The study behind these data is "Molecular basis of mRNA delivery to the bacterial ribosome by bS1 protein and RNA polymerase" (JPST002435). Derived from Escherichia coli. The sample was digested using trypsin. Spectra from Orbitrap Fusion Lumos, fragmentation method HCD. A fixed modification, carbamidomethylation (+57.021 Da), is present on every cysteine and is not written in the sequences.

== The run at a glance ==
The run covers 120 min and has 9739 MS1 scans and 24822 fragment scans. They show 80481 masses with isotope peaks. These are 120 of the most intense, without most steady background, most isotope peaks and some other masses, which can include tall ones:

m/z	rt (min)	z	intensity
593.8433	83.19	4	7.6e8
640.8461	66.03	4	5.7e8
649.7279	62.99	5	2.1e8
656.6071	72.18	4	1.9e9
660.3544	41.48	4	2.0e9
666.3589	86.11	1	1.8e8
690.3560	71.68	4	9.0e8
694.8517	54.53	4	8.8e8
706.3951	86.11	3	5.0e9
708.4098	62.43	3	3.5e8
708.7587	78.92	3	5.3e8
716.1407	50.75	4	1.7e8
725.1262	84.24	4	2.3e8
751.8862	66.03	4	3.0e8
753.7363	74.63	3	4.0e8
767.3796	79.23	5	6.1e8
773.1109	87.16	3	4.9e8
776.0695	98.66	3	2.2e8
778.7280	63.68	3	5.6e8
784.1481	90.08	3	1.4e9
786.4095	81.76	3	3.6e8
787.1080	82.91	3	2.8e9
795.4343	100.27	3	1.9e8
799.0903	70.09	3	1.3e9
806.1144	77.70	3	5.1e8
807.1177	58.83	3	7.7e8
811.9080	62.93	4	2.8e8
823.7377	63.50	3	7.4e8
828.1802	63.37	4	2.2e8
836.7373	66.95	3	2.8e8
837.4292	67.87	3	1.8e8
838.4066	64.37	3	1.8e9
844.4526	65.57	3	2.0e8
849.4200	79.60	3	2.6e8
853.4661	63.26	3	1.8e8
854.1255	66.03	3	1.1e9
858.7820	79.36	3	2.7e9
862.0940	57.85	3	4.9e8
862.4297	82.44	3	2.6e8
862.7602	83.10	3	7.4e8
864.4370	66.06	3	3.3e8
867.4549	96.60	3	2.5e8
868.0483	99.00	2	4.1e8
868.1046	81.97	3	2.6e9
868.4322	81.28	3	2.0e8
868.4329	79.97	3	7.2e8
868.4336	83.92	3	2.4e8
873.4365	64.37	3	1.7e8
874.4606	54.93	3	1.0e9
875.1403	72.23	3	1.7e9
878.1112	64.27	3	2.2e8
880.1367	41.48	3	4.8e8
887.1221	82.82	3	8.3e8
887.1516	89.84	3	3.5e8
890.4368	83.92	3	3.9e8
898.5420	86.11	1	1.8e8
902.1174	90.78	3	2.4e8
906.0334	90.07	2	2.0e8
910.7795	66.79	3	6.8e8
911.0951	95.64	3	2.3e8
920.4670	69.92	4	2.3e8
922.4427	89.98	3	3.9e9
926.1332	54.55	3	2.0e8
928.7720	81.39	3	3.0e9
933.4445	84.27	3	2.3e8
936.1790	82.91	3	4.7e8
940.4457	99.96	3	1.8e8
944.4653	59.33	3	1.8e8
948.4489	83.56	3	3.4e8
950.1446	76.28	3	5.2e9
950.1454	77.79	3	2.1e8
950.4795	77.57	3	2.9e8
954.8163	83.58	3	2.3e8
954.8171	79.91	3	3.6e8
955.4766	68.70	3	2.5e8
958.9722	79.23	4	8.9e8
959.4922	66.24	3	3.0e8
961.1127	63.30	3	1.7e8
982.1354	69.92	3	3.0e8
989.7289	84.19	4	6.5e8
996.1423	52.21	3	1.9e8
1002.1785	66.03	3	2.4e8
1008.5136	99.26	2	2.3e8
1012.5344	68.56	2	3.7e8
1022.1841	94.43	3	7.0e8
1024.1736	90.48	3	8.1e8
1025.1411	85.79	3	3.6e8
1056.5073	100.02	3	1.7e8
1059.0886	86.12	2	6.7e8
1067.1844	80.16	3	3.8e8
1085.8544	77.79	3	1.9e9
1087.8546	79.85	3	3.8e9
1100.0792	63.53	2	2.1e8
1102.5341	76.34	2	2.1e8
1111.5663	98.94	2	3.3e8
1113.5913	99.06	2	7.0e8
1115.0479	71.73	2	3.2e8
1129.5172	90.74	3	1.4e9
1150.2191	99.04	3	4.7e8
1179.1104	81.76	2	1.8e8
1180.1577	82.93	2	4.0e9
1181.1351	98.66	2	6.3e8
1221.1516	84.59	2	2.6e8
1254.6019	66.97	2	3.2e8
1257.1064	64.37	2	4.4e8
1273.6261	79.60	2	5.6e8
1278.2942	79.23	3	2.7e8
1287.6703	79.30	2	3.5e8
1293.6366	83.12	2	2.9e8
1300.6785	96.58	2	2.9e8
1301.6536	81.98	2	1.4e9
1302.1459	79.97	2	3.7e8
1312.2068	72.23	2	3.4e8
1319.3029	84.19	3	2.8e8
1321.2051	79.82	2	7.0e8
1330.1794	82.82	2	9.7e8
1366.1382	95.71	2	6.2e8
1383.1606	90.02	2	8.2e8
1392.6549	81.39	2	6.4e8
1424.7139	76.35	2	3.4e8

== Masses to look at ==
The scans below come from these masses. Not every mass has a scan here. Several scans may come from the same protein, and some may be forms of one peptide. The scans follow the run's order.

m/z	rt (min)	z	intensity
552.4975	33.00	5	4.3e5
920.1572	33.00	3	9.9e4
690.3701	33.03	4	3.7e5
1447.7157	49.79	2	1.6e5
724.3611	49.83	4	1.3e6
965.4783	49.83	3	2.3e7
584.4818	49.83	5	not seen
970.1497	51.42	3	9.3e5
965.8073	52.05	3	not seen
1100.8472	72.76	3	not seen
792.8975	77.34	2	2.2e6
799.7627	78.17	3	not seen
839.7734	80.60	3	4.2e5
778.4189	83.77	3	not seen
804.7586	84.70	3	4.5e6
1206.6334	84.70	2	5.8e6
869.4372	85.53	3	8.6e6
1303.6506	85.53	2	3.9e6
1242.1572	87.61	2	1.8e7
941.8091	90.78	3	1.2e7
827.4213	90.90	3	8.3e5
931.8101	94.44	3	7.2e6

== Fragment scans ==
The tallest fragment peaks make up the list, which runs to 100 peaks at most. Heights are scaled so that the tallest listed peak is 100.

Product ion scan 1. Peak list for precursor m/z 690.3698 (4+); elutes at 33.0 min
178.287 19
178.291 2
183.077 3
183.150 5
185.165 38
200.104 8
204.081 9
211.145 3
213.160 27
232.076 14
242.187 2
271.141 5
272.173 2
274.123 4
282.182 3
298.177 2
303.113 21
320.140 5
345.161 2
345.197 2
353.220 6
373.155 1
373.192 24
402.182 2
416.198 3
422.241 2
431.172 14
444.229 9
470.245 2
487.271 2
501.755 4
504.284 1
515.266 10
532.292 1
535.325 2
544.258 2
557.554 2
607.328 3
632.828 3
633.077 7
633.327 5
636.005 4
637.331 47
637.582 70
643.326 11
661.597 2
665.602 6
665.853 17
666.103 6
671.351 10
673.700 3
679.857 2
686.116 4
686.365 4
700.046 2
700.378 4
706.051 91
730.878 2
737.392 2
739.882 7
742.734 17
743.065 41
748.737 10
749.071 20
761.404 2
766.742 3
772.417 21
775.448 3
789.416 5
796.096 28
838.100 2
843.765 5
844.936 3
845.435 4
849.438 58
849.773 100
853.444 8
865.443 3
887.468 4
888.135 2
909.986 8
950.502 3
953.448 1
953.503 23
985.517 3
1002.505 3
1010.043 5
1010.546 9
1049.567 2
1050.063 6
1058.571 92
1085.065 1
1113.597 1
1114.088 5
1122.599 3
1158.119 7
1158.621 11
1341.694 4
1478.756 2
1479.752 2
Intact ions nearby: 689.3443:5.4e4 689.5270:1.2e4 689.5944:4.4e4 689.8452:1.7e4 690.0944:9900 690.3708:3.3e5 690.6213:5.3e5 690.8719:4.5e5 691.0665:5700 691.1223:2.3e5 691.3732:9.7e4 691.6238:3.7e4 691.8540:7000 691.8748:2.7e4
Potential peptides:
- VLCAAQPLSIQVHPNKHNSEIGFAK	confident
Protein: Mannose-6-phosphate isomerase (manA, P00946)
Peak labels: 183.150 [int. PL-CO]; 185.165 [a(2)]; 200.104 [int. AQ]; 204.081 [int. CA-CO]; 211.145 [int. PL]; 213.160 [b(2)]; 232.076 [int. CA]; 271.141 [int. AAQ]; 274.123 [int. LC]; 298.177 [int. PLS]; 303.113 [int. CAA]; 345.161 [int. LCA]; 345.197 [a(3)]; 373.192 [b(3)]; 416.198 [int. LCAA]; 422.241 [y(4)]; 431.172 [int. CAAQ]; 444.229 [b(4)]; 487.271 [a(5)]; 501.755 [y(9)++]; 515.266 [b(5)]; 535.325 [y(5)]; 636.005 [y(17)+++]; 637.331 [y(23)++++]; 637.582 [y(23)++++ 13C]; 643.326 [b(6)]; 665.602 [y(24)++++]; 665.853 [y(24)++++ 13C]; 666.103 [y(24)++++ 13C2]; 671.351 [y(12)++]; 673.700 [y(18)+++]; 686.116 [precursor-NH3++++]; 686.365 [precursor-NH3++++ 13C]; 700.378 [b(13)-H2O++]; 706.051 [y(19)+++]; 730.878 [y(13)-H2O++]; 739.882 [y(13)++]; 748.737 [y(20)+++]; 749.071 [y(20)+++ 13C]; 772.417 [y(21)+++]; 789.416 [y(14)++]; 796.096 [y(22)+++]; 844.936 [y(15)-NH3++]; 845.435 [y(15)-NH3++ 13C]; 849.438 [y(23)+++]; 849.773 [y(23)+++ 13C]; 865.443 [y(8)]; 909.986 [y(16)++]; 953.503 [y(17)++]; 1002.505 [y(9)]; 1010.043 [y(18)++]; 1010.546 [y(18)++ 13C]; 1049.567 [y(19)-H2O++]; 1050.063 [y(19)-NH3++]; 1058.571 [y(19)++]; 1113.597 [y(20)-H2O++]; 1114.088 [y(20)-NH3++]; 1122.599 [y(20)++]; 1158.119 [y(21)++]; 1158.621 [y(21)++ 13C]; 1341.694 [y(12)]; 1478.756 [y(13)]; 1479.752 [y(13) 13C]

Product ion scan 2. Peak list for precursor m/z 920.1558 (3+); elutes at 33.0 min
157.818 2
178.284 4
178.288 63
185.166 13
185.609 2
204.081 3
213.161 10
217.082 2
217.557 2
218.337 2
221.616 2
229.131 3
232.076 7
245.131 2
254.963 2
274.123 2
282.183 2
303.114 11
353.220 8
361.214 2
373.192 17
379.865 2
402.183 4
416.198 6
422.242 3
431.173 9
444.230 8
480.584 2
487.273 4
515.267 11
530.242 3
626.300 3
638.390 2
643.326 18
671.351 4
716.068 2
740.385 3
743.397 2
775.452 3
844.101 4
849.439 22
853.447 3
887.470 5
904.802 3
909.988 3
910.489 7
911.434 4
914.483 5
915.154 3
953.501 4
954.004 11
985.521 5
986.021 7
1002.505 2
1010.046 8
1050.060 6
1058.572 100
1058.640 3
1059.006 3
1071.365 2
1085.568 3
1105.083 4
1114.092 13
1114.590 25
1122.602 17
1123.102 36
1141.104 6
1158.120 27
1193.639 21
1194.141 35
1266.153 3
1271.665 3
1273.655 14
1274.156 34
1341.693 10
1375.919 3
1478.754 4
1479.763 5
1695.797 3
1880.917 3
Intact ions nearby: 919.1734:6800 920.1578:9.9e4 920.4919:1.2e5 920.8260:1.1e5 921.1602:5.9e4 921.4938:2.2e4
Same neutral mass as scan 1, at another charge and at about the same time. Shared peaks include scan 1's y(13), y(16)++, y(17)++, y(18)++, y(19)++, y(20)++, y(21)++ and y(23)+++.
Potential peptides:
- VLCAAQPLSIQVHPNKHNSEIGFAK	confident
Protein: Mannose-6-phosphate isomerase (manA, P00946)
Peak labels: 185.166 [a(2)]; 204.081 [int. CA-CO]; 213.161 [b(2)]; 217.082 [int. SE]; 232.076 [int. CA]; 274.123 [int. LC]; 303.114 [int. CAA]; 373.192 [b(3)]; 416.198 [int. LCAA]; 422.242 [y(4)]; 431.173 [int. CAAQ]; 444.230 [b(4)]; 487.273 [a(5)]; 515.267 [b(5)]; 626.300 [b(6)-NH3]; 638.390 [int. PLSIQV]; 643.326 [b(6)]; 671.351 [y(12)++]; 740.385 [b(7)]; 849.439 [y(23)+++]; 909.988 [y(16)++]; 914.483 [precursor-NH3+++]; 953.501 [y(17)++]; 1002.505 [y(9)]; 1010.046 [y(18)++]; 1050.060 [y(19)-NH3++]; 1058.572 [y(19)++]; 1114.092 [y(20)-NH3++]; 1114.590 [y(20)-NH3++ 13C]; 1122.602 [y(20)++]; 1123.102 [y(20)++ 13C]; 1158.120 [y(21)++]; 1193.639 [y(22)++]; 1194.141 [y(22)++ 13C]; 1273.655 [y(23)++]; 1274.156 [y(23)++ 13C]; 1341.693 [y(12)]; 1478.754 [y(13)]; 1479.763 [y(13) 13C]

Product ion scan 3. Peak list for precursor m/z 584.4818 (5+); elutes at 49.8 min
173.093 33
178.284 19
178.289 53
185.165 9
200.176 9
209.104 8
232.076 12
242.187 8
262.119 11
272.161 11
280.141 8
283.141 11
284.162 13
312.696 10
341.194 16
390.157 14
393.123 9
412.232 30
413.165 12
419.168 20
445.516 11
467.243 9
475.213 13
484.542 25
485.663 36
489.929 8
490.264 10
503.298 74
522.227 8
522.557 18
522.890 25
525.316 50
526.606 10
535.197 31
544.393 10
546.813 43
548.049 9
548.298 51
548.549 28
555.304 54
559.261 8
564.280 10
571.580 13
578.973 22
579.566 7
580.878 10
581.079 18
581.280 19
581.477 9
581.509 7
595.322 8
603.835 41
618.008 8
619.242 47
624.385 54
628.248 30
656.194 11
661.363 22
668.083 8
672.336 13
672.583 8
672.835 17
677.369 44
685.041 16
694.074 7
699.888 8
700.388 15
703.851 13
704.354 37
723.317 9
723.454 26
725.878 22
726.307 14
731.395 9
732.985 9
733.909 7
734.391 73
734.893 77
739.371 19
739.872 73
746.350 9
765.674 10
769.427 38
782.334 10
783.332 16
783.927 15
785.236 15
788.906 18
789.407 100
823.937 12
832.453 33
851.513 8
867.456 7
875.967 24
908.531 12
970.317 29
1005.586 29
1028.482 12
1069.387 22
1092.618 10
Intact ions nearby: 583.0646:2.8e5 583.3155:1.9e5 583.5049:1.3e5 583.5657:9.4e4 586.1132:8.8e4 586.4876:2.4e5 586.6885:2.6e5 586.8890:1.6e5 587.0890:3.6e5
Potential peptides:
- ACEEAAEGQVVSPVNFNSPGQVVIAGHK and an aluminium ion in place of three protons (+23.958 Da), position not fixed by the fragments	probable
Protein: Malonyl CoA-acyl carrier protein transacylase (fabD, P0AAI9)
Peak labels: 232.076 [b(2)]; 283.141 [int. PGQ]; 284.162 [int. VSP]; 312.696 [y(6)++]; 341.194 [y(3)]; 412.232 [y(4)]; 489.929 [y(14)+++]; 490.264 [y(14)+++ 13C]; 503.298 [y(10)++]; 525.316 [y(5)]; 546.813 [y(11)++]; 555.304 [y(16)+++]; 580.878 [precursor-H2O^5]; 581.079 [precursor-NH3^5]; 581.280 [precursor-NH3^5 13C]; 581.477 [precursor-NH3^5 13C2]; 595.322 [y(12)-NH3++]; 603.835 [y(12)++]; 624.385 [y(6)]; 656.194 [b(6)]; 677.369 [y(13)++]; 723.454 [y(7)]; 725.878 [y(14)-NH3++]; 734.391 [y(14)++]; 734.893 [y(14)++ 13C]; 783.927 [y(15)++]; 785.236 [b(7)]; 823.937 [y(16)-NH3++]; 832.453 [y(16)++]; 851.513 [y(8)]; 867.456 [y(17)-NH3++]; 875.967 [y(17)++]; 908.531 [y(9)]; 970.317 [b(9)]; 1005.586 [y(10)]; 1069.387 [b(10)]; 1092.618 [y(11)]

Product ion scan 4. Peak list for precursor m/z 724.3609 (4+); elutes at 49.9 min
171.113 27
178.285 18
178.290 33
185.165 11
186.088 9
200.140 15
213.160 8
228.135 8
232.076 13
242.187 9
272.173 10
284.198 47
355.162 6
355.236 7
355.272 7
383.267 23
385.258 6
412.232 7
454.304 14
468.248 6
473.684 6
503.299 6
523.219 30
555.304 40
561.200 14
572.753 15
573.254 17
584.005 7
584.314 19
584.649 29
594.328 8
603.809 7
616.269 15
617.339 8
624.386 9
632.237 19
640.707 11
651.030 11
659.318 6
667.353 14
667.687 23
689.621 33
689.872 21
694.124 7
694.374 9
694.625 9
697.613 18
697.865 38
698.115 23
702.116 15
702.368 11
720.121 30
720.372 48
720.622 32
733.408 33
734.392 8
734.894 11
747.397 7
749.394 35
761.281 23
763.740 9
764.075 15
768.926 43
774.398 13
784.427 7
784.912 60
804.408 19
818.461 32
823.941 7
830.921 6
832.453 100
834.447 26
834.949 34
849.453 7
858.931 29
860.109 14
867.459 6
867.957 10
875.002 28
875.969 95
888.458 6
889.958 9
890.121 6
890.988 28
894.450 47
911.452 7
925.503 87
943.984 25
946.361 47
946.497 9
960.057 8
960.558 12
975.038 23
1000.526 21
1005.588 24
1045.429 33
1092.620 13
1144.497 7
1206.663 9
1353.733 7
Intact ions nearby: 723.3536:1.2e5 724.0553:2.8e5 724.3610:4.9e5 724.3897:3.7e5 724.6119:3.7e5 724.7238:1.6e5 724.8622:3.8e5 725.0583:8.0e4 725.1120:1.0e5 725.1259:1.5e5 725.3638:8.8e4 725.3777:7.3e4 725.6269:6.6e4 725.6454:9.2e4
Relative to scan 3, the neutral mass is about 23.96 Da lighter. Shared peaks include scan 3's y(6), y(10), y(10)++, y(11), y(14)++, y(16)++, y(16)+++ and y(17)++. Moved by the same mass: scan 3's b(6) to 632.237, b(7) to 761.281, b(9) to 946.361, b(10) to 1045.429.
Potential peptides:
- ACEEAAEGQVVSPVNFNSPGQVVIAGHK	confident
Protein: Malonyl CoA-acyl carrier protein transacylase (fabD, P0AAI9)
Peak labels: 232.076 [b(2)]; 284.198 [int. VIA]; 383.267 [int. VVIA]; 412.232 [y(4)]; 503.299 [y(10)++]; 555.304 [y(16)+++]; 561.200 [b(5)]; 584.314 [y(17)+++]; 584.649 [y(17)+++ 13C]; 617.339 [y(18)+++]; 624.386 [y(6)]; 632.237 [b(6)]; 659.318 [int. PVNFNS]; 734.392 [y(14)++]; 734.894 [y(14)++ 13C]; 761.281 [b(7)]; 823.941 [y(16)-NH3++]; 832.453 [y(16)++]; 867.459 [y(17)-NH3++]; 867.957 [y(17)-NH3++ 13C]; 875.969 [y(17)++]; 888.458 [y(26)+++]; 925.503 [y(18)++]; 946.361 [b(9)]; 975.038 [y(19)++]; 1005.588 [y(10)]; 1045.429 [b(10)]; 1092.620 [y(11)]; 1144.497 [b(11)]; 1206.663 [y(12)]; 1353.733 [y(13)]

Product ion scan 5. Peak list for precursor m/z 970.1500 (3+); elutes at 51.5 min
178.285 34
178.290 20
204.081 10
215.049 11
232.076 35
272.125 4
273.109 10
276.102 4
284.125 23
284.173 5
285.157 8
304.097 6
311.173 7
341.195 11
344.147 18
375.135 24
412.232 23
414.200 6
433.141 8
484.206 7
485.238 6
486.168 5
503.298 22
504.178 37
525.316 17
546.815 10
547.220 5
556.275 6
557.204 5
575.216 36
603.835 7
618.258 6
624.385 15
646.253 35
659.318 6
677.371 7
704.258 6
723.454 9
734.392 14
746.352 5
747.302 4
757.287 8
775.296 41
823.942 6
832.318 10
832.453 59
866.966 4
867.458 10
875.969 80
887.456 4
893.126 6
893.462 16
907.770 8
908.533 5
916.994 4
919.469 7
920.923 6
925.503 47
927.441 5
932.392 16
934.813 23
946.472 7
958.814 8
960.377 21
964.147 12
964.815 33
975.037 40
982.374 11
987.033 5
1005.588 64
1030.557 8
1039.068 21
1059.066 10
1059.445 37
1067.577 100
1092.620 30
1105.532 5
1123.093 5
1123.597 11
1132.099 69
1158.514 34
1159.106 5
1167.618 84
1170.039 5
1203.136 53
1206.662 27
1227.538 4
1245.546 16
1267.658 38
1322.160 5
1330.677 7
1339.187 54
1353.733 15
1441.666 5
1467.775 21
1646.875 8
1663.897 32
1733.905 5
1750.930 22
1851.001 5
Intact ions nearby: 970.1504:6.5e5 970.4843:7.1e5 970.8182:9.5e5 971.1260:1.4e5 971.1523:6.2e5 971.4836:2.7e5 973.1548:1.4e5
Relative to scan 4, the neutral mass is about 14.01 Da heavier. The peaks in common include that scan's y(11), y(12), y(13), y(14)++, y(16)++, y(17)++, y(18)++ and y(19)++. Moved by the same mass: scan 4's b(5) to 575.216, b(6) to 646.253, b(7) to 775.296, b(9) to 960.377, b(10) to 1059.445.
Potential peptides:
- ACE[+14.0157]EAAEGQVVSPVNFNSPGQVVIAGHK	probable
Protein: Malonyl CoA-acyl carrier protein transacylase (fabD, P0AAI9)
Peak labels: 204.081 [a(2)]; 232.076 [b(2)]; 272.125 [int. EAA]; 273.109 [int. E[+14.0157]E]; 276.102 [int. CE[+14.0157]-CO]; 284.173 [y(2)]; 285.157 [int. GQV]; 304.097 [int. CE[+14.0157]]; 311.173 [int. PVN]; 341.195 [y(3)]; 344.147 [int. E[+14.0157]EA]; 375.135 [b(3)]; 412.232 [y(4)]; 414.200 [int. EGQV]; 433.141 [int. CE[+14.0157]E]; 486.168 [b(4)-H2O]; 503.298 [y(10)++]; 504.178 [b(4)]; 525.316 [y(5)]; 546.815 [y(11)++]; 547.220 [a(5)]; 557.204 [b(5)-H2O]; 575.216 [b(5)]; 603.835 [y(12)++]; 618.258 [a(6)]; 624.385 [y(6)]; 646.253 [b(6)]; 659.318 [int. PVNFNS]; 677.371 [y(13)++]; 723.454 [y(7)]; 734.392 [y(14)++]; 747.302 [a(7)]; 757.287 [b(7)-H2O]; 775.296 [b(7)]; 823.942 [y(16)-NH3++]; 832.318 [b(8)]; 832.453 [y(16)++]; 866.966 [y(17)-H2O++]; 867.458 [y(17)-NH3++]; 875.969 [y(17)++]; 893.126 [y(26)+++]; 893.462 [y(26)+++ 13C]; 908.533 [y(9)]; 916.994 [y(18)-NH3++]; 925.503 [y(18)++]; 946.472 [y(27)+++]; 960.377 [b(9)]; 964.147 [precursor-H2O+++]; 975.037 [y(19)++]; 1005.588 [y(10)]; 1030.557 [y(20)-NH3++]; 1039.068 [y(20)++]; 1059.066 [y(21)-NH3++]; 1059.445 [b(10)]; 1067.577 [y(21)++]; 1092.620 [y(11)]; 1123.093 [y(22)-H2O++]; 1123.597 [y(22)-H2O++ 13C]; 1132.099 [y(22)++]; 1158.514 [b(11)]; 1159.106 [y(23)-NH3++]; 1167.618 [y(23)++]; 1203.136 [y(24)++]; 1206.662 [y(12)]; 1227.538 [b(12)-H2O]; 1245.546 [b(12)]; 1267.658 [y(25)++]; 1330.677 [y(26)-NH3++]; 1339.187 [y(26)++]; 1353.733 [y(13)]; 1441.666 [b(14)]; 1467.775 [y(14)]; 1646.875 [y(16)-NH3]; 1663.897 [y(16)]; 1733.905 [y(17)-NH3]; 1750.930 [y(17)]

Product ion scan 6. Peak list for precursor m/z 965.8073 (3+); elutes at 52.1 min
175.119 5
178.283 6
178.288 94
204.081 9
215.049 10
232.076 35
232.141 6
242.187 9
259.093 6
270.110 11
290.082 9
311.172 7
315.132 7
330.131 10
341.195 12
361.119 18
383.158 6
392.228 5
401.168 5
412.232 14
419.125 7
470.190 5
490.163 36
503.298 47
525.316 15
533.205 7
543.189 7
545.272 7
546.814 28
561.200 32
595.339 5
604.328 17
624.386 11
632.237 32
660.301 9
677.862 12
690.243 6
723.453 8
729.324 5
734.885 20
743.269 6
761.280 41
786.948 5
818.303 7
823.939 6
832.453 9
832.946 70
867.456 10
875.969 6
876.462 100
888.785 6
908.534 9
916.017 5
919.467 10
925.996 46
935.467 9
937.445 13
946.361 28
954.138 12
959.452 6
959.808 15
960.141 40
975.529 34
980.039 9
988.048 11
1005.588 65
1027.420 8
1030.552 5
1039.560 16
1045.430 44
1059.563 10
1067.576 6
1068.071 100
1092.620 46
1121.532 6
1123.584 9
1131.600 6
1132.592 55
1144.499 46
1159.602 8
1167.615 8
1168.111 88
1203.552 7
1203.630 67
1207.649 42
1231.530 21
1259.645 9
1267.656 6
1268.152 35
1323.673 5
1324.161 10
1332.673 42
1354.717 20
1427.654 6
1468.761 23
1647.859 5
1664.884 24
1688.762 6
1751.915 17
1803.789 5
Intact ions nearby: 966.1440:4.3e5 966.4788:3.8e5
Compared with scan 4, the neutral mass is about 0.99 Da heavier. Shared peaks include that scan's b(9), b(10), b(11), y(4), y(6), y(10), y(10)++ and y(11). Shifted by that mass, divided by the ion's charge: scan 4's y(12) to 1207.649, y(13) to 1354.717, y(14)++ to 734.885, y(16)++ to 832.946, y(17)++ to 876.462.
Potential peptides:
- ACEEAAEGQVVSPVNFN[+0.9840]SPGQVVIAGHK	confident
Protein: Malonyl CoA-acyl carrier protein transacylase (fabD, P0AAI9)
Peak labels: 204.081 [a(2)]; 232.076 [b(2)]; 259.093 [int. EE]; 290.082 [int. CE]; 311.172 [int. PVN]; 315.132 [int. EGQ]; 330.131 [int. EEA]; 341.195 [y(3)]; 361.119 [b(3)]; 401.168 [int. EEAA]; 412.232 [y(4)]; 419.125 [int. CEE]; 490.163 [b(4)]; 503.298 [y(10)++]; 525.316 [y(5)]; 533.205 [a(5)]; 543.189 [b(5)-H2O]; 546.814 [y(11)++]; 561.200 [b(5)]; 604.328 [y(12)++]; 624.386 [y(6)]; 632.237 [b(6)]; 660.301 [int. PVNFN[+0.9840]S]; 677.862 [y(13)++]; 723.453 [y(7)]; 734.885 [y(14)++]; 743.269 [b(7)-H2O]; 761.280 [b(7)]; 818.303 [b(8)]; 823.939 [y(16)-H2O++]; 832.946 [y(16)++]; 867.456 [y(17)-H2O++]; 876.462 [y(17)++]; 888.785 [y(26)+++]; 908.534 [y(9)]; 925.996 [y(18)++]; 946.361 [b(9)]; 959.808 [precursor-H2O+++]; 960.141 [precursor-H2O+++ 13C]; 975.529 [y(19)++]; 1005.588 [y(10)]; 1027.420 [b(10)-H2O]; 1030.552 [y(20)-H2O++]; 1039.560 [y(20)++]; 1045.430 [b(10)]; 1059.563 [y(21)-NH3++]; 1068.071 [y(21)++]; 1092.620 [y(11)]; 1123.584 [y(22)-H2O++]; 1132.592 [y(22)++]; 1144.499 [b(11)]; 1159.602 [y(23)-NH3++]; 1168.111 [y(23)++]; 1203.630 [y(24)++]; 1207.649 [y(12)]; 1231.530 [b(12)]; 1259.645 [y(25)-NH3++]; 1268.152 [y(25)++]; 1323.673 [y(26)-H2O++]; 1324.161 [y(26)-NH3++]; 1332.673 [y(26)++]; 1354.717 [y(13)]; 1427.654 [b(14)]; 1468.761 [y(14)]; 1647.859 [y(16)-NH3]; 1664.884 [y(16)]; 1688.762 [b(16)]; 1751.915 [y(17)]; 1803.789 [b(17)]

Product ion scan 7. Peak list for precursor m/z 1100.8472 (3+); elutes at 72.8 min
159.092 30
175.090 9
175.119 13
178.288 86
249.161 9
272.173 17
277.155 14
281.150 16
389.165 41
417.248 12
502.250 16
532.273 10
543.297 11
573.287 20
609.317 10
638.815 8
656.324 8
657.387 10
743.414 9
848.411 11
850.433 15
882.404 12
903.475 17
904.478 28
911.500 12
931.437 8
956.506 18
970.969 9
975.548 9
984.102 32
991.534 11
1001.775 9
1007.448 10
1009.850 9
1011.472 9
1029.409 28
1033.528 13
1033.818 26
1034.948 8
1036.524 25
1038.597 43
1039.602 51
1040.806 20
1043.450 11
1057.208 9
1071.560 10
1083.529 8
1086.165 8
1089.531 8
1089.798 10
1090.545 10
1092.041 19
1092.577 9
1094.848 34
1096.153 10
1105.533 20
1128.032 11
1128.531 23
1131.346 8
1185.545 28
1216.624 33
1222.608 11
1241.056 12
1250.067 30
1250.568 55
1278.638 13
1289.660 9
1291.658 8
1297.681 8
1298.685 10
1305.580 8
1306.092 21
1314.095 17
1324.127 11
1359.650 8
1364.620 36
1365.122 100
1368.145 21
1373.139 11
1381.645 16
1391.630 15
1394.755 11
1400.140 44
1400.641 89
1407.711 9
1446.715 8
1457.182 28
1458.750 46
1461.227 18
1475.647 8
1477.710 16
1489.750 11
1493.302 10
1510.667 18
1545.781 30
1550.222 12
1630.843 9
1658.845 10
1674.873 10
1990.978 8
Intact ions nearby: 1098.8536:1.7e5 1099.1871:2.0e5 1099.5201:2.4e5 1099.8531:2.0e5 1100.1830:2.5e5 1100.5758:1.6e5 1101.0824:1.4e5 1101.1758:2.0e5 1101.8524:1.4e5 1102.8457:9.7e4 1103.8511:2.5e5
Potential peptides:
- MAWLATQEN[+0.9840]GEQVEHEETPYPLVDDLER	probable
Protein: tRNA (cytidine/uridine-2'-O-)-methyltransferase TrmJ (trmJ, Q8XA83)
Peak labels: 159.092 [imm W]; 175.090 [a(2)]; 175.119 [y(1)]; 389.165 [b(3)]; 417.248 [y(3)]; 502.250 [b(4)]; 532.273 [y(4)]; 573.287 [b(5)]; 656.324 [b(6)-H2O]; 931.437 [b(8)]; 956.506 [y(8)]; 970.969 [y(16)++]; 1094.848 [precursor-H2O+++]; 1128.032 [y(19)++]; 1128.531 [y(19)++ 13C]; 1185.545 [y(20)++]; 1216.624 [y(10)]; 1241.056 [y(21)-H2O++]; 1250.067 [y(21)++]; 1250.568 [y(21)++ 13C]; 1305.580 [y(22)-NH3++]; 1306.092 [y(22)-NH3++ 13C]; 1314.095 [y(22)++]; 1364.620 [y(23)++]; 1365.122 [y(23)++ 13C]; 1391.630 [y(24)-NH3++]; 1400.140 [y(24)++]; 1400.641 [y(24)++ 13C]; 1446.715 [y(12)]

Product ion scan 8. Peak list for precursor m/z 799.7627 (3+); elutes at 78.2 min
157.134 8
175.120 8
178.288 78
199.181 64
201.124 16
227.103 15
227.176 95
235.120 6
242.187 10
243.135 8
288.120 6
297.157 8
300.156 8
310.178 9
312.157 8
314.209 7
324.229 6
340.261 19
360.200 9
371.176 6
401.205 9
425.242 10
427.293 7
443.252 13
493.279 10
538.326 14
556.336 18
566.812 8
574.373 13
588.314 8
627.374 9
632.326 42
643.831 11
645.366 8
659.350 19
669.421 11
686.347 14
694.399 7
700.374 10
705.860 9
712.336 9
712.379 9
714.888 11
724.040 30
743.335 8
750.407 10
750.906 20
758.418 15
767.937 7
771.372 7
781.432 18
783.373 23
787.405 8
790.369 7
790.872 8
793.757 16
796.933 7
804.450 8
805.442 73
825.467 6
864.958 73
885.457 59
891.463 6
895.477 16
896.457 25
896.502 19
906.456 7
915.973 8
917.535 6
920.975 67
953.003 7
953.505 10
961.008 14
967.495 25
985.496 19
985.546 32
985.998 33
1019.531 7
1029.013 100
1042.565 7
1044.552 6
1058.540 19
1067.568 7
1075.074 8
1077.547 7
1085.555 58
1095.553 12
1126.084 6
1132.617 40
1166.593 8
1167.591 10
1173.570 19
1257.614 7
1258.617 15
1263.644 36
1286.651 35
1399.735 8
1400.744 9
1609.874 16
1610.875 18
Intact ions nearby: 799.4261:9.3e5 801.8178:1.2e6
Potential peptides: unidentified

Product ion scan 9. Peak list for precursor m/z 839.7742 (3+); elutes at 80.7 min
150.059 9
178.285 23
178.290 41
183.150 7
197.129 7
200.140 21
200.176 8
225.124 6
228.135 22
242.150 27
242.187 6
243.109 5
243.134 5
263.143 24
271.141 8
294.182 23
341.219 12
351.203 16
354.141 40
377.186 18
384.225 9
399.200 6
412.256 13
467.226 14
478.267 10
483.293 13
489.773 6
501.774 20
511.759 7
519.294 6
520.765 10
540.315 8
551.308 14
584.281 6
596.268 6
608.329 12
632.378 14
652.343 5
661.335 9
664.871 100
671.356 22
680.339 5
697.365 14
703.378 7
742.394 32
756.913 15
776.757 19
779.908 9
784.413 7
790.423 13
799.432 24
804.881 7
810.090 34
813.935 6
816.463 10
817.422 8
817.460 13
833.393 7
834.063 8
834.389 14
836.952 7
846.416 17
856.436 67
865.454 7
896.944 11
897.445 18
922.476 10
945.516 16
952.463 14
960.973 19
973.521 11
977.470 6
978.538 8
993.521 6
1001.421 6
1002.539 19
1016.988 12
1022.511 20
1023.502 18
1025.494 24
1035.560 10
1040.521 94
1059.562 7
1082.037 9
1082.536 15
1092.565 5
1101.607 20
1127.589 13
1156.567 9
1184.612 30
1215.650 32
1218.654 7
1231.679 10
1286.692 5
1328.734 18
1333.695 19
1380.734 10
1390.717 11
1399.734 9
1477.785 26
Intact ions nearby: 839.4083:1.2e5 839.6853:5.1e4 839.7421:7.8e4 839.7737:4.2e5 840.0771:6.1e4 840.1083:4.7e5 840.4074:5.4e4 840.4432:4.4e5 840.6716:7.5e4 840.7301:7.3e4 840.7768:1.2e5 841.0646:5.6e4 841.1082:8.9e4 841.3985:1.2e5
Potential peptides:
- LQVAAGMANPSPPVGPALGQQGVNIM	confident
Protein: Large ribosomal subunit protein uL11 (rplK, P0A7J9)
Peak labels: 150.059 [y(1)]; 225.124 [b(2)-NH3]; 242.150 [b(2)]; 263.143 [y(2)]; 271.141 [int. GVN]; 294.182 [int. PPV]; 341.219 [b(3)]; 351.203 [int. PPVG]; 377.186 [y(3)]; 384.225 [int. GVNI]; 399.200 [int. QGVN]; 412.256 [b(4)]; 478.267 [int. PSPPV]; 483.293 [b(5)]; 519.294 [int. PPVGPA]; 540.315 [b(6)]; 661.335 [y(6)]; 671.356 [b(7)]; 742.394 [b(8)]; 846.416 [y(8)]; 856.436 [b(9)]; 1022.511 [b(11)-H2O]; 1023.502 [b(11)-NH3]; 1040.521 [b(11)]; 1127.589 [y(11)]; 1184.612 [y(12)]; 1333.695 [b(14)]; 1380.734 [y(14)]; 1390.717 [b(15)]; 1477.785 [y(15)]

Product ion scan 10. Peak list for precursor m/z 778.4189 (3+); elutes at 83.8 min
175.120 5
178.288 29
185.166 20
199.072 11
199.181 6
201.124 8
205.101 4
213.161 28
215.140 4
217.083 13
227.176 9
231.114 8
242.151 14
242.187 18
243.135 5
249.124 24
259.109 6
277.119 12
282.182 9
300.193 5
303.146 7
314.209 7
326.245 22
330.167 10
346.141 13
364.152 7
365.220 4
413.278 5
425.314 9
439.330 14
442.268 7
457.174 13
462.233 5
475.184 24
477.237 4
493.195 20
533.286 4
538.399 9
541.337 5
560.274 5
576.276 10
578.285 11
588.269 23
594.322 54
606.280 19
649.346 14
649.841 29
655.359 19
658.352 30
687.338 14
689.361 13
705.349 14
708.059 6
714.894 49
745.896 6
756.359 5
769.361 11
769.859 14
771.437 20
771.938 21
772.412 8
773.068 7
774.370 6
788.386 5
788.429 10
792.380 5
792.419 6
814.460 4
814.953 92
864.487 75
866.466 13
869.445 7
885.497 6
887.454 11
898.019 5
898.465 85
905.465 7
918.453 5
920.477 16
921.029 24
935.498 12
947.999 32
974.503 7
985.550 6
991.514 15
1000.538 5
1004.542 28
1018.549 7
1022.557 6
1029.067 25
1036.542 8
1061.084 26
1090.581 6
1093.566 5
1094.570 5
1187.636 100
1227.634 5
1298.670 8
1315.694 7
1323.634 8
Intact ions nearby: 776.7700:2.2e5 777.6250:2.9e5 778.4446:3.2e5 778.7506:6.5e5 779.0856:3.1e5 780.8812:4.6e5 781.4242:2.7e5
Potential peptides:
- EFSEIVSLLQPVAGAHPAIAHF	confident
Protein: Mannose-6-phosphate isomerase (manA, P00946)
Peak labels: 185.166 [int. IV-CO]; 199.072 [int. SE-H2O]; 199.181 [int. LL-CO]; 201.124 [int. SL]; 213.161 [int. IV]; 215.140 [int. EI-CO]; 217.083 [int. SE]; 227.176 [int. LL]; 242.151 [int. LQ]; 243.135 [int. EI]; 249.124 [a(2)]; 259.109 [b(2)-H2O]; 277.119 [b(2)]; 282.182 [int. PAI]; 300.193 [int. IVS]; 303.146 [y(2)]; 314.209 [int. SLL]; 330.167 [int. SEI]; 346.141 [b(3)-H2O]; 364.152 [b(3)]; 413.278 [int. IVSL]; 442.268 [int. SLLQ]; 475.184 [b(4)-H2O]; 477.237 [int. FSEI]; 493.195 [b(4)]; 533.286 [int. PVAGAH]; 578.285 [a(5)]; 588.269 [b(5)-H2O]; 594.322 [y(12)++]; 606.280 [b(5)]; 649.841 [y(13)-NH3++]; 655.359 [y(6)]; 658.352 [y(13)++]; 687.338 [b(6)-H2O]; 705.349 [b(6)]; 714.894 [y(14)++]; 771.437 [y(15)++]; 771.938 [y(15)++ 13C]; 772.412 [precursor-H2O+++]; 774.370 [b(7)-H2O]; 792.380 [b(7)]; 792.419 [y(7)]; 814.953 [y(16)++]; 864.487 [y(17)++]; 887.454 [b(8)-H2O]; 905.465 [b(8)]; 920.477 [y(9)]; 921.029 [y(18)++]; 985.550 [y(19)++]; 991.514 [y(10)]; 1000.538 [b(9)-H2O]; 1018.549 [b(9)]; 1029.067 [y(20)++]; 1090.581 [y(11)]; 1187.636 [y(12)]; 1298.670 [y(13)-NH3]; 1315.694 [y(13)]

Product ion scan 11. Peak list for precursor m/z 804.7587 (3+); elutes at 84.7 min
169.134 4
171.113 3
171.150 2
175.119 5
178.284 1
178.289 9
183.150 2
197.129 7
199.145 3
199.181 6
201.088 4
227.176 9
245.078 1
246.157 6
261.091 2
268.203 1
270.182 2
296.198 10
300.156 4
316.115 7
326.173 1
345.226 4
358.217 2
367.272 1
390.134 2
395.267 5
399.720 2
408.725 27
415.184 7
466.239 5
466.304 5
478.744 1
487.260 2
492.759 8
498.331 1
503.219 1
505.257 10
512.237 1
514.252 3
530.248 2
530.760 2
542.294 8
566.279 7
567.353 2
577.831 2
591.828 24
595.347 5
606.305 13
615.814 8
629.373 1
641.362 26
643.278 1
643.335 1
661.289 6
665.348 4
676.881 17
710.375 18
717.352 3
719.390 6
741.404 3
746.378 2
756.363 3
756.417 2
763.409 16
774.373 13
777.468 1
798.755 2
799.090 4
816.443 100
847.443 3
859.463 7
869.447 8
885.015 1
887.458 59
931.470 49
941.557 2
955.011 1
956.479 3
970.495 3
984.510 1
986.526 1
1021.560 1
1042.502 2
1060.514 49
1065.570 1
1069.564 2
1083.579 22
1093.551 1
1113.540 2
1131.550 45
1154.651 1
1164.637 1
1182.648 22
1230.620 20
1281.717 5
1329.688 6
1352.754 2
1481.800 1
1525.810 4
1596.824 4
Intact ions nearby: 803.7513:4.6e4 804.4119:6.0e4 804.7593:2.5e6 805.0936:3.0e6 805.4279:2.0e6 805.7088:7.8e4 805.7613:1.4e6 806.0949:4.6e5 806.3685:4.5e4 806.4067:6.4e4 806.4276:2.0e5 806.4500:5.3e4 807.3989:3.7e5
Potential peptides:
- LLMEETGIPVVVAEDPLTCVAR	confident
Protein: Cell shape-determining protein MreB (mreB, P0A9X4)
Peak labels: 169.134 [int. PV-CO]; 171.113 [int. GI]; 171.150 [int. VV-CO]; 175.119 [y(1)]; 197.129 [int. PV]; 199.145 [int. VV]; 199.181 [a(2)]; 201.088 [int. AE]; 227.176 [b(2)]; 245.078 [int. ED]; 246.157 [y(2)]; 261.091 [int. ME]; 270.182 [int. VVA]; 296.198 [int. PVV]; 300.156 [int. VAE]; 316.115 [int. AED]; 326.173 [int. DPL]; 345.226 [y(3)]; 358.217 [b(3)]; 390.134 [int. MEE]; 395.267 [int. PVVV]; 399.720 [y(7)-H2O++]; 408.725 [y(7)++]; 415.184 [int. VAED]; 466.239 [y(8)++]; 466.304 [int. PVVVA]; 487.260 [b(4)]; 503.219 [int. LMEE]; 505.257 [y(4)]; 530.760 [y(9)++]; 566.279 [y(10)++]; 595.347 [int. PVVVAE]; 606.305 [y(5)]; 615.814 [y(11)++]; 665.348 [y(12)++]; 717.352 [b(6)]; 719.390 [y(6)]; 746.378 [a(7)]; 756.363 [b(7)-H2O]; 763.409 [y(14)++]; 774.373 [b(7)]; 798.755 [precursor-H2O+++]; 799.090 [precursor-NH3+++]; 816.443 [y(7)]; 859.463 [a(8)]; 869.447 [b(8)-H2O]; 887.458 [b(8)]; 931.470 [y(8)]; 984.510 [b(9)]; 1042.502 [y(9)-H2O]; 1060.514 [y(9)]; 1065.570 [b(10)-H2O]; 1083.579 [b(10)]; 1093.551 [y(20)++]; 1113.540 [y(10)-H2O]; 1131.550 [y(10)]; 1154.651 [a(11)]; 1164.637 [b(11)-H2O]; 1182.648 [b(11)]; 1230.620 [y(11)]; 1281.717 [b(12)]; 1329.688 [y(12)]; 1352.754 [b(13)]; 1481.800 [b(14)]; 1525.810 [y(14)]; 1596.824 [b(15)]

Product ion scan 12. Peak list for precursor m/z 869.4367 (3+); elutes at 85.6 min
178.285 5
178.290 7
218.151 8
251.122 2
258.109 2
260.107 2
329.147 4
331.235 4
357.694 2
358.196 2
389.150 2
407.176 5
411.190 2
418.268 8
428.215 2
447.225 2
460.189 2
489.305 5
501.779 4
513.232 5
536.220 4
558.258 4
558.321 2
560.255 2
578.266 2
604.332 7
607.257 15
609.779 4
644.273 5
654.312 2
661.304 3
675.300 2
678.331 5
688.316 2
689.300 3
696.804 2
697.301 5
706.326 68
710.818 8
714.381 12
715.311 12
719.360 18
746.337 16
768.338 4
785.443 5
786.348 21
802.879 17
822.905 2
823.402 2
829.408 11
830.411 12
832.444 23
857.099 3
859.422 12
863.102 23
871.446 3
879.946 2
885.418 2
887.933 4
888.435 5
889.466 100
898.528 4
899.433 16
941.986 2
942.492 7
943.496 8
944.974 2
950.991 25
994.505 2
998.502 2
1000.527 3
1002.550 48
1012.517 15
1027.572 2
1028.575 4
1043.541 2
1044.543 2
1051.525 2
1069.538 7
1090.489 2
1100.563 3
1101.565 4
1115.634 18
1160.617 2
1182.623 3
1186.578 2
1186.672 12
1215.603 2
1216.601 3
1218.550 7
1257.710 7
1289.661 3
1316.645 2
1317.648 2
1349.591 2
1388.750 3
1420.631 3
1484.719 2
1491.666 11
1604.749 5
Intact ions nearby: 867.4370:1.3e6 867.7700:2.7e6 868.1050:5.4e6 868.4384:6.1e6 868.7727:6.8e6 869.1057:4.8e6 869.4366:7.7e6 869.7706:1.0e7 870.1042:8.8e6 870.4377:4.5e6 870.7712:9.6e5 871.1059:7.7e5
Potential peptides:
- FMQEAVPEGTGAMAAIIGLDDASIAK	confident
Protein: Malonyl CoA-acyl carrier protein transacylase (fabD, P0AAI9)
Peak labels: 218.151 [y(2)]; 251.122 [a(2)]; 258.109 [int. QE]; 260.107 [int. MQ]; 329.147 [int. QEA]; 331.235 [y(3)]; 389.150 [int. MQE]; 407.176 [b(3)]; 418.268 [y(4)]; 428.215 [int. QEAV]; 460.189 [int. MQEA]; 489.305 [y(5)]; 501.779 [y(10)++]; 513.232 [int. PEGTGA]; 536.220 [b(4)]; 558.321 [y(11)++]; 604.332 [y(6)]; 607.257 [b(5)]; 678.331 [a(6)]; 688.316 [b(6)-H2O]; 689.300 [b(6)-NH3]; 706.326 [b(6)]; 719.360 [y(7)]; 786.348 [b(7)-NH3]; 832.444 [y(8)]; 889.466 [y(9)]; 941.986 [y(20)-H2O++]; 950.991 [y(20)++]; 1000.527 [y(21)++]; 1002.550 [y(10)]; 1090.489 [b(10)]; 1100.563 [y(23)++]; 1115.634 [y(11)]; 1186.672 [y(12)]; 1218.550 [b(12)]; 1257.710 [y(13)]; 1349.591 [b(13)]; 1388.750 [y(14)]; 1420.631 [b(14)]; 1491.666 [b(15)]; 1604.749 [b(16)]
Likely also present: TDLDKLVIEMETNGTIDPEEAIR (3+, m/z 868.11): 714.381 [y(6)]; 785.443 [b(7)]; 829.408 [y(7)]; 898.528 [b(8)]; 942.492 [y(8)]; 1027.572 [b(9)]; 1043.541 [y(9)]

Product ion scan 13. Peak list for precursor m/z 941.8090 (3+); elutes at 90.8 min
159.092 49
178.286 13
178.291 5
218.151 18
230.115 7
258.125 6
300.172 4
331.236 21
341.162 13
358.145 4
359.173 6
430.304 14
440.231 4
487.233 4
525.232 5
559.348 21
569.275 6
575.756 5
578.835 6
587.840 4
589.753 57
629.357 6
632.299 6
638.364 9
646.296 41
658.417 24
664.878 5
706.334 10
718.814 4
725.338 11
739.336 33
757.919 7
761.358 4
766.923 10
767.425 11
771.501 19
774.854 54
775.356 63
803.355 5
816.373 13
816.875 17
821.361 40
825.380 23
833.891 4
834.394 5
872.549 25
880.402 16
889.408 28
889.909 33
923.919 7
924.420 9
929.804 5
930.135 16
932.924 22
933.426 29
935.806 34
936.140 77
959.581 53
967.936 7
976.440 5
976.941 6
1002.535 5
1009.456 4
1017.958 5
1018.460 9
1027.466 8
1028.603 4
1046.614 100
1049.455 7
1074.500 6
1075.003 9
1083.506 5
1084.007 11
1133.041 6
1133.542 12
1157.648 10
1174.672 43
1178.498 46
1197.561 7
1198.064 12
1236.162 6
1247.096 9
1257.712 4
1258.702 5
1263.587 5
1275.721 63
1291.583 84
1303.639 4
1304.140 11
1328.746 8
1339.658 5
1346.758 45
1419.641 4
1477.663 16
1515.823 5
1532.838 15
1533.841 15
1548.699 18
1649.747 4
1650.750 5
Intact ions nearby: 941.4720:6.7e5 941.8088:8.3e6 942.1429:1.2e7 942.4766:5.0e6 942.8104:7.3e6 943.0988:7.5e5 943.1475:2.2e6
Potential peptides:
- PGWVEHDPMEIWATQSSTLVEVLAK	probable
Peak labels: 159.092 [imm W]; 218.151 [y(2)]; 230.115 [int. TQ]; 258.125 [int. WA]; 300.172 [int. IW]; 331.236 [y(3)]; 341.162 [b(3)]; 358.145 [int. PME]; 359.173 [int. WAT]; 430.304 [y(4)]; 440.231 [b(4)]; 487.233 [int. WATQ]; 525.232 [b(9)++]; 559.348 [y(5)]; 569.275 [b(5)]; 578.835 [y(11)-H2O++]; 587.840 [y(11)++]; 589.753 [b(10)++]; 629.357 [y(12)-H2O++]; 638.364 [y(12)++]; 646.296 [b(11)++]; 658.417 [y(6)]; 664.878 [y(13)-H2O++]; 706.334 [b(6)]; 739.336 [b(12)++]; 757.919 [y(14)-H2O++]; 766.923 [y(14)++]; 767.425 [y(14)++ 13C]; 771.501 [y(7)]; 774.854 [b(13)++]; 775.356 [b(13)++ 13C]; 803.355 [b(7)-H2O]; 816.373 [b(14)-H2O++]; 816.875 [b(14)-H2O++ 13C]; 821.361 [b(7)]; 825.380 [b(14)++]; 872.549 [y(8)]; 880.402 [b(15)-H2O++]; 889.408 [b(15)++]; 889.909 [b(15)++ 13C]; 923.919 [b(16)-H2O++]; 924.420 [b(16)-H2O++ 13C]; 932.924 [b(16)++]; 933.426 [b(16)++ 13C]; 935.806 [precursor-H2O+++]; 936.140 [precursor-NH3+++]; 959.581 [y(9)]; 967.936 [b(17)-NH3++]; 976.440 [b(17)++]; 976.941 [b(17)++ 13C]; 1017.958 [b(18)-H2O++]; 1018.460 [b(18)-NH3++]; 1028.603 [y(10)-H2O]; 1046.614 [y(10)]; 1049.455 [b(9)]; 1074.500 [b(19)-H2O++]; 1075.003 [b(19)-NH3++]; 1083.506 [b(19)++]; 1084.007 [b(19)++ 13C]; 1133.041 [b(20)++]; 1133.542 [b(20)++ 13C]; 1157.648 [y(11)-NH3]; 1174.672 [y(11)]; 1178.498 [b(10)]; 1197.561 [b(21)++]; 1198.064 [b(21)++ 13C]; 1247.096 [b(22)++]; 1257.712 [y(12)-H2O]; 1258.702 [y(12)-NH3]; 1263.587 [a(11)]; 1275.721 [y(12)]; 1291.583 [b(11)]; 1303.639 [b(23)++]; 1304.140 [b(23)++ 13C]; 1328.746 [y(13)-H2O]; 1346.758 [y(13)]; 1477.663 [b(12)]; 1515.823 [y(14)-NH3]; 1532.838 [y(14)]; 1533.841 [y(14) 13C]; 1548.699 [b(13)]; 1649.747 [b(14)]; 1650.750 [b(14) 13C]

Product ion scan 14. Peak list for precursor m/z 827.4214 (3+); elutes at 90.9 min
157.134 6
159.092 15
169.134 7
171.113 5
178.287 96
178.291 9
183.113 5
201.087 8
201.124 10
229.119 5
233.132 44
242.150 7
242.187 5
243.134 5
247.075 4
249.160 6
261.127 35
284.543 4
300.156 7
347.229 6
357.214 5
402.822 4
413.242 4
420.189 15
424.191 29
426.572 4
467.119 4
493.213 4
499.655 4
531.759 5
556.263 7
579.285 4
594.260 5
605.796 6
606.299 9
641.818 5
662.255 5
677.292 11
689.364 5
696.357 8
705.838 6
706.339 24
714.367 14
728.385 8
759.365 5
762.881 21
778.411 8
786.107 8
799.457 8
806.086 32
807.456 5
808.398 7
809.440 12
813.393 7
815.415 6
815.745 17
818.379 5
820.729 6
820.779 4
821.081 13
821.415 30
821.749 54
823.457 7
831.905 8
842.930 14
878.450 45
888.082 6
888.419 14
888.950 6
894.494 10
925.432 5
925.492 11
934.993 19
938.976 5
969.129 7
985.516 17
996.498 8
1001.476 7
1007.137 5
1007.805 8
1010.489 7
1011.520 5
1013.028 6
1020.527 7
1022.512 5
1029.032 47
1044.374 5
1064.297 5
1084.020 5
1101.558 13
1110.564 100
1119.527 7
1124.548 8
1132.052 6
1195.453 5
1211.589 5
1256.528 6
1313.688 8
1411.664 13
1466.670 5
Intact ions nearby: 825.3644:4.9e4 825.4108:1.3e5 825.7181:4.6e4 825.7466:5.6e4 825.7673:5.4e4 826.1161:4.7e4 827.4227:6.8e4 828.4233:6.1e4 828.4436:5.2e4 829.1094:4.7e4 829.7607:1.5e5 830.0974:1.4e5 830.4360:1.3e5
Potential peptides:
- M[+15.9949]IYSTLAEELSTTVHALALHTY	confident
Protein: DNA-binding transcriptional regulator BolA (bolA, P0ABE2)
Peak labels: 183.113 [int. LS-H2O]; 201.087 [int. AE]; 201.124 [int. LS]; 233.132 [a(2)]; 243.134 [int. EL]; 261.127 [b(2)]; 420.189 [y(3)]; 424.191 [b(3)]; 493.213 [b(4)-H2O]; 594.260 [b(5)-H2O]; 778.411 [y(14)++]; 806.086 [precursor-CH4SO+++]; 821.415 [precursor-H2O+++]; 821.749 [precursor-NH3+++]; 842.930 [y(15)++]; 878.450 [y(16)++]; 925.432 [b(8)]; 925.492 [y(8)]; 934.993 [y(17)++]; 938.976 [b(17)++]; 985.516 [y(18)++]; 1029.032 [y(19)++]; 1101.558 [y(20)-H2O++]; 1110.564 [y(20)++]; 1313.688 [y(12)]

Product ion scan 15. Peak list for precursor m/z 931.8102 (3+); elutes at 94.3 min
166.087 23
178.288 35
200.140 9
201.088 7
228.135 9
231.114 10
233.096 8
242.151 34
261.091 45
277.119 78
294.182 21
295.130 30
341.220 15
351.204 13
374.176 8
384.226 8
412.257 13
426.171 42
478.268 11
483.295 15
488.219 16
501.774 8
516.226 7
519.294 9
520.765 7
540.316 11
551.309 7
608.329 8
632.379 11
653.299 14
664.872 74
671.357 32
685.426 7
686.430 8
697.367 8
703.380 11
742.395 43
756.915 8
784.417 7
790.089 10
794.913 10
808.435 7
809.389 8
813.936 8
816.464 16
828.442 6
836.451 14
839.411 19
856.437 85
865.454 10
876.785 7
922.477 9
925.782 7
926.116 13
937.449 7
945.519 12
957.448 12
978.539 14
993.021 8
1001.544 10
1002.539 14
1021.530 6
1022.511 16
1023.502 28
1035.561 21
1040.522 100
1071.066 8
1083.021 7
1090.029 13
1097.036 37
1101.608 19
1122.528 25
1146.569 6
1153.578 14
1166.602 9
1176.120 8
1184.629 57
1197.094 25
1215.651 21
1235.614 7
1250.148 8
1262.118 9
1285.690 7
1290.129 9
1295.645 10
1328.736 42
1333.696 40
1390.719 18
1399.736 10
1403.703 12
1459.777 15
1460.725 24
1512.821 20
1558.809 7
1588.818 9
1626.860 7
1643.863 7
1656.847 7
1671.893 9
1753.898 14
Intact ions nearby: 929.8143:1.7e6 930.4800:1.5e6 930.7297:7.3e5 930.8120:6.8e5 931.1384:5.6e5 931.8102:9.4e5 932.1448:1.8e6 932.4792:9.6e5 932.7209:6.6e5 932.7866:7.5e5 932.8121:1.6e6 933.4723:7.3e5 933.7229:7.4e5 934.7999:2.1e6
Relative to scan 9, the neutral mass is about 276.11 Da heavier. The peaks in common include scan 9's b(5), b(6), b(7), b(8), b(9), b(11), b(14) and b(15). Shifted by that mass: scan 9's y(1) to 426.171 (y(3) here), y(3) to 653.299 (y(5) here), y(6) to 937.449 (y(8) here), y(8) to 1122.528 (y(10) here), y(11) to 1403.703 (y(13) here).
Potential peptides:
- LQVAAGMANPSPPVGPALGQQGVNIMEF	confident
Protein: Large ribosomal subunit protein uL11 (rplK, P0A7J9)
Peak labels: 166.087 [y(1)]; 200.140 [int. QV-CO]; 228.135 [int. QV]; 233.096 [int. ME-CO]; 242.151 [b(2)]; 261.091 [int. ME]; 277.119 [y(2)-H2O]; 294.182 [int. PPV]; 295.130 [y(2)]; 341.220 [b(3)]; 351.204 [int. PPVG]; 374.176 [int. IME]; 384.226 [int. GVNI]; 412.257 [b(4)]; 426.171 [y(3)]; 478.268 [int. PSPPV]; 483.295 [b(5)]; 488.219 [int. NIME]; 519.294 [int. PPVGPA]; 540.316 [b(6)]; 653.299 [y(5)]; 671.357 [b(7)]; 742.395 [b(8)]; 809.389 [y(7)]; 828.442 [a(9)]; 839.411 [b(9)-NH3]; 856.437 [b(9)]; 937.449 [y(8)]; 1022.511 [b(11)-H2O]; 1023.502 [b(11)-NH3]; 1040.522 [b(11)]; 1122.528 [y(10)]; 1235.614 [y(11)]; 1333.696 [b(14)]; 1390.719 [b(15)]; 1403.703 [y(13)]; 1460.725 [y(14)]; 1558.809 [b(17)]; 1656.847 [y(16)]; 1671.893 [b(18)]; 1753.898 [y(17)]

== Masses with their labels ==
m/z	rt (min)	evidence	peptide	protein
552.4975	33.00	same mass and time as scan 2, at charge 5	VLCAAQPLSIQVHPNKHNSEIGFAK	manA
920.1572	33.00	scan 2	VLCAAQPLSIQVHPNKHNSEIGFAK	manA
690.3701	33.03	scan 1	VLCAAQPLSIQVHPNKHNSEIGFAK	manA
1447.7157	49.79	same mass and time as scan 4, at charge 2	ACEEAAEGQVVSPVNFNSPGQVVIAGHK	fabD
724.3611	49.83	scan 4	ACEEAAEGQVVSPVNFNSPGQVVIAGHK	fabD
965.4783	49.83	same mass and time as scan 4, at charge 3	ACEEAAEGQVVSPVNFNSPGQVVIAGHK	fabD
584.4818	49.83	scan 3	ACEEAAEGQVVSPVNFNSPGQVVIAGHK with an aluminium ion in place of three protons (+23.958 Da); the site is not settled	fabD
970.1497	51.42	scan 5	ACE[+14.0157]EAAEGQVVSPVNFNSPGQVVIAGHK	fabD
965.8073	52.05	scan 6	ACEEAAEGQVVSPVNFN[+0.9840]SPGQVVIAGHK	fabD
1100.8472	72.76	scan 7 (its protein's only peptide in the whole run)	MAWLATQEN[+0.9840]GEQVEHEETPYPLVDDLER	trmJ (rests on one peptide)
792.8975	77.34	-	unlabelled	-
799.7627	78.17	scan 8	unlabelled	-
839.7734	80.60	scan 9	LQVAAGMANPSPPVGPALGQQGVNIM	rplK
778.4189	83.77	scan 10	EFSEIVSLLQPVAGAHPAIAHF	manA
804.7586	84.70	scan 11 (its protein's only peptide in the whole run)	LLMEETGIPVVVAEDPLTCVAR	mreB (rests on one peptide)
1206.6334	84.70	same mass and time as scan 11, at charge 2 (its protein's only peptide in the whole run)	LLMEETGIPVVVAEDPLTCVAR	mreB (rests on one peptide)
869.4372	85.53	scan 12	FMQEAVPEGTGAMAAIIGLDDASIAK	fabD
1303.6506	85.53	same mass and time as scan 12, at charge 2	FMQEAVPEGTGAMAAIIGLDDASIAK	fabD
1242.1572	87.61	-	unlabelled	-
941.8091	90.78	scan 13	PGWVEHDPMEIWATQSSTLVEVLAK	-
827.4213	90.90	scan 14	M[+15.9949]IYSTLAEELSTTVHALALHTY	bolA
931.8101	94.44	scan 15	LQVAAGMANPSPPVGPALGQQGVNIMEF	rplK

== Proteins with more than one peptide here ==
- Scans 1, 2 and 10: 2 peptides of Mannose-6-phosphate isomerase (manA, P00946). These scans cover residues 87-111 and 150-171 of its 391 residues.
- Scans 3, 4, 5, 6 and 12: 2 peptides of Malonyl CoA-acyl carrier protein transacylase (fabD, P0AAI9). These scans cover residues 120-173 of its 309 residues.
- Scans 9 and 15: 2 peptides of Large ribosomal subunit protein uL11 (rplK, P0A7J9). These scans cover residues 11-38 of its 142 residues.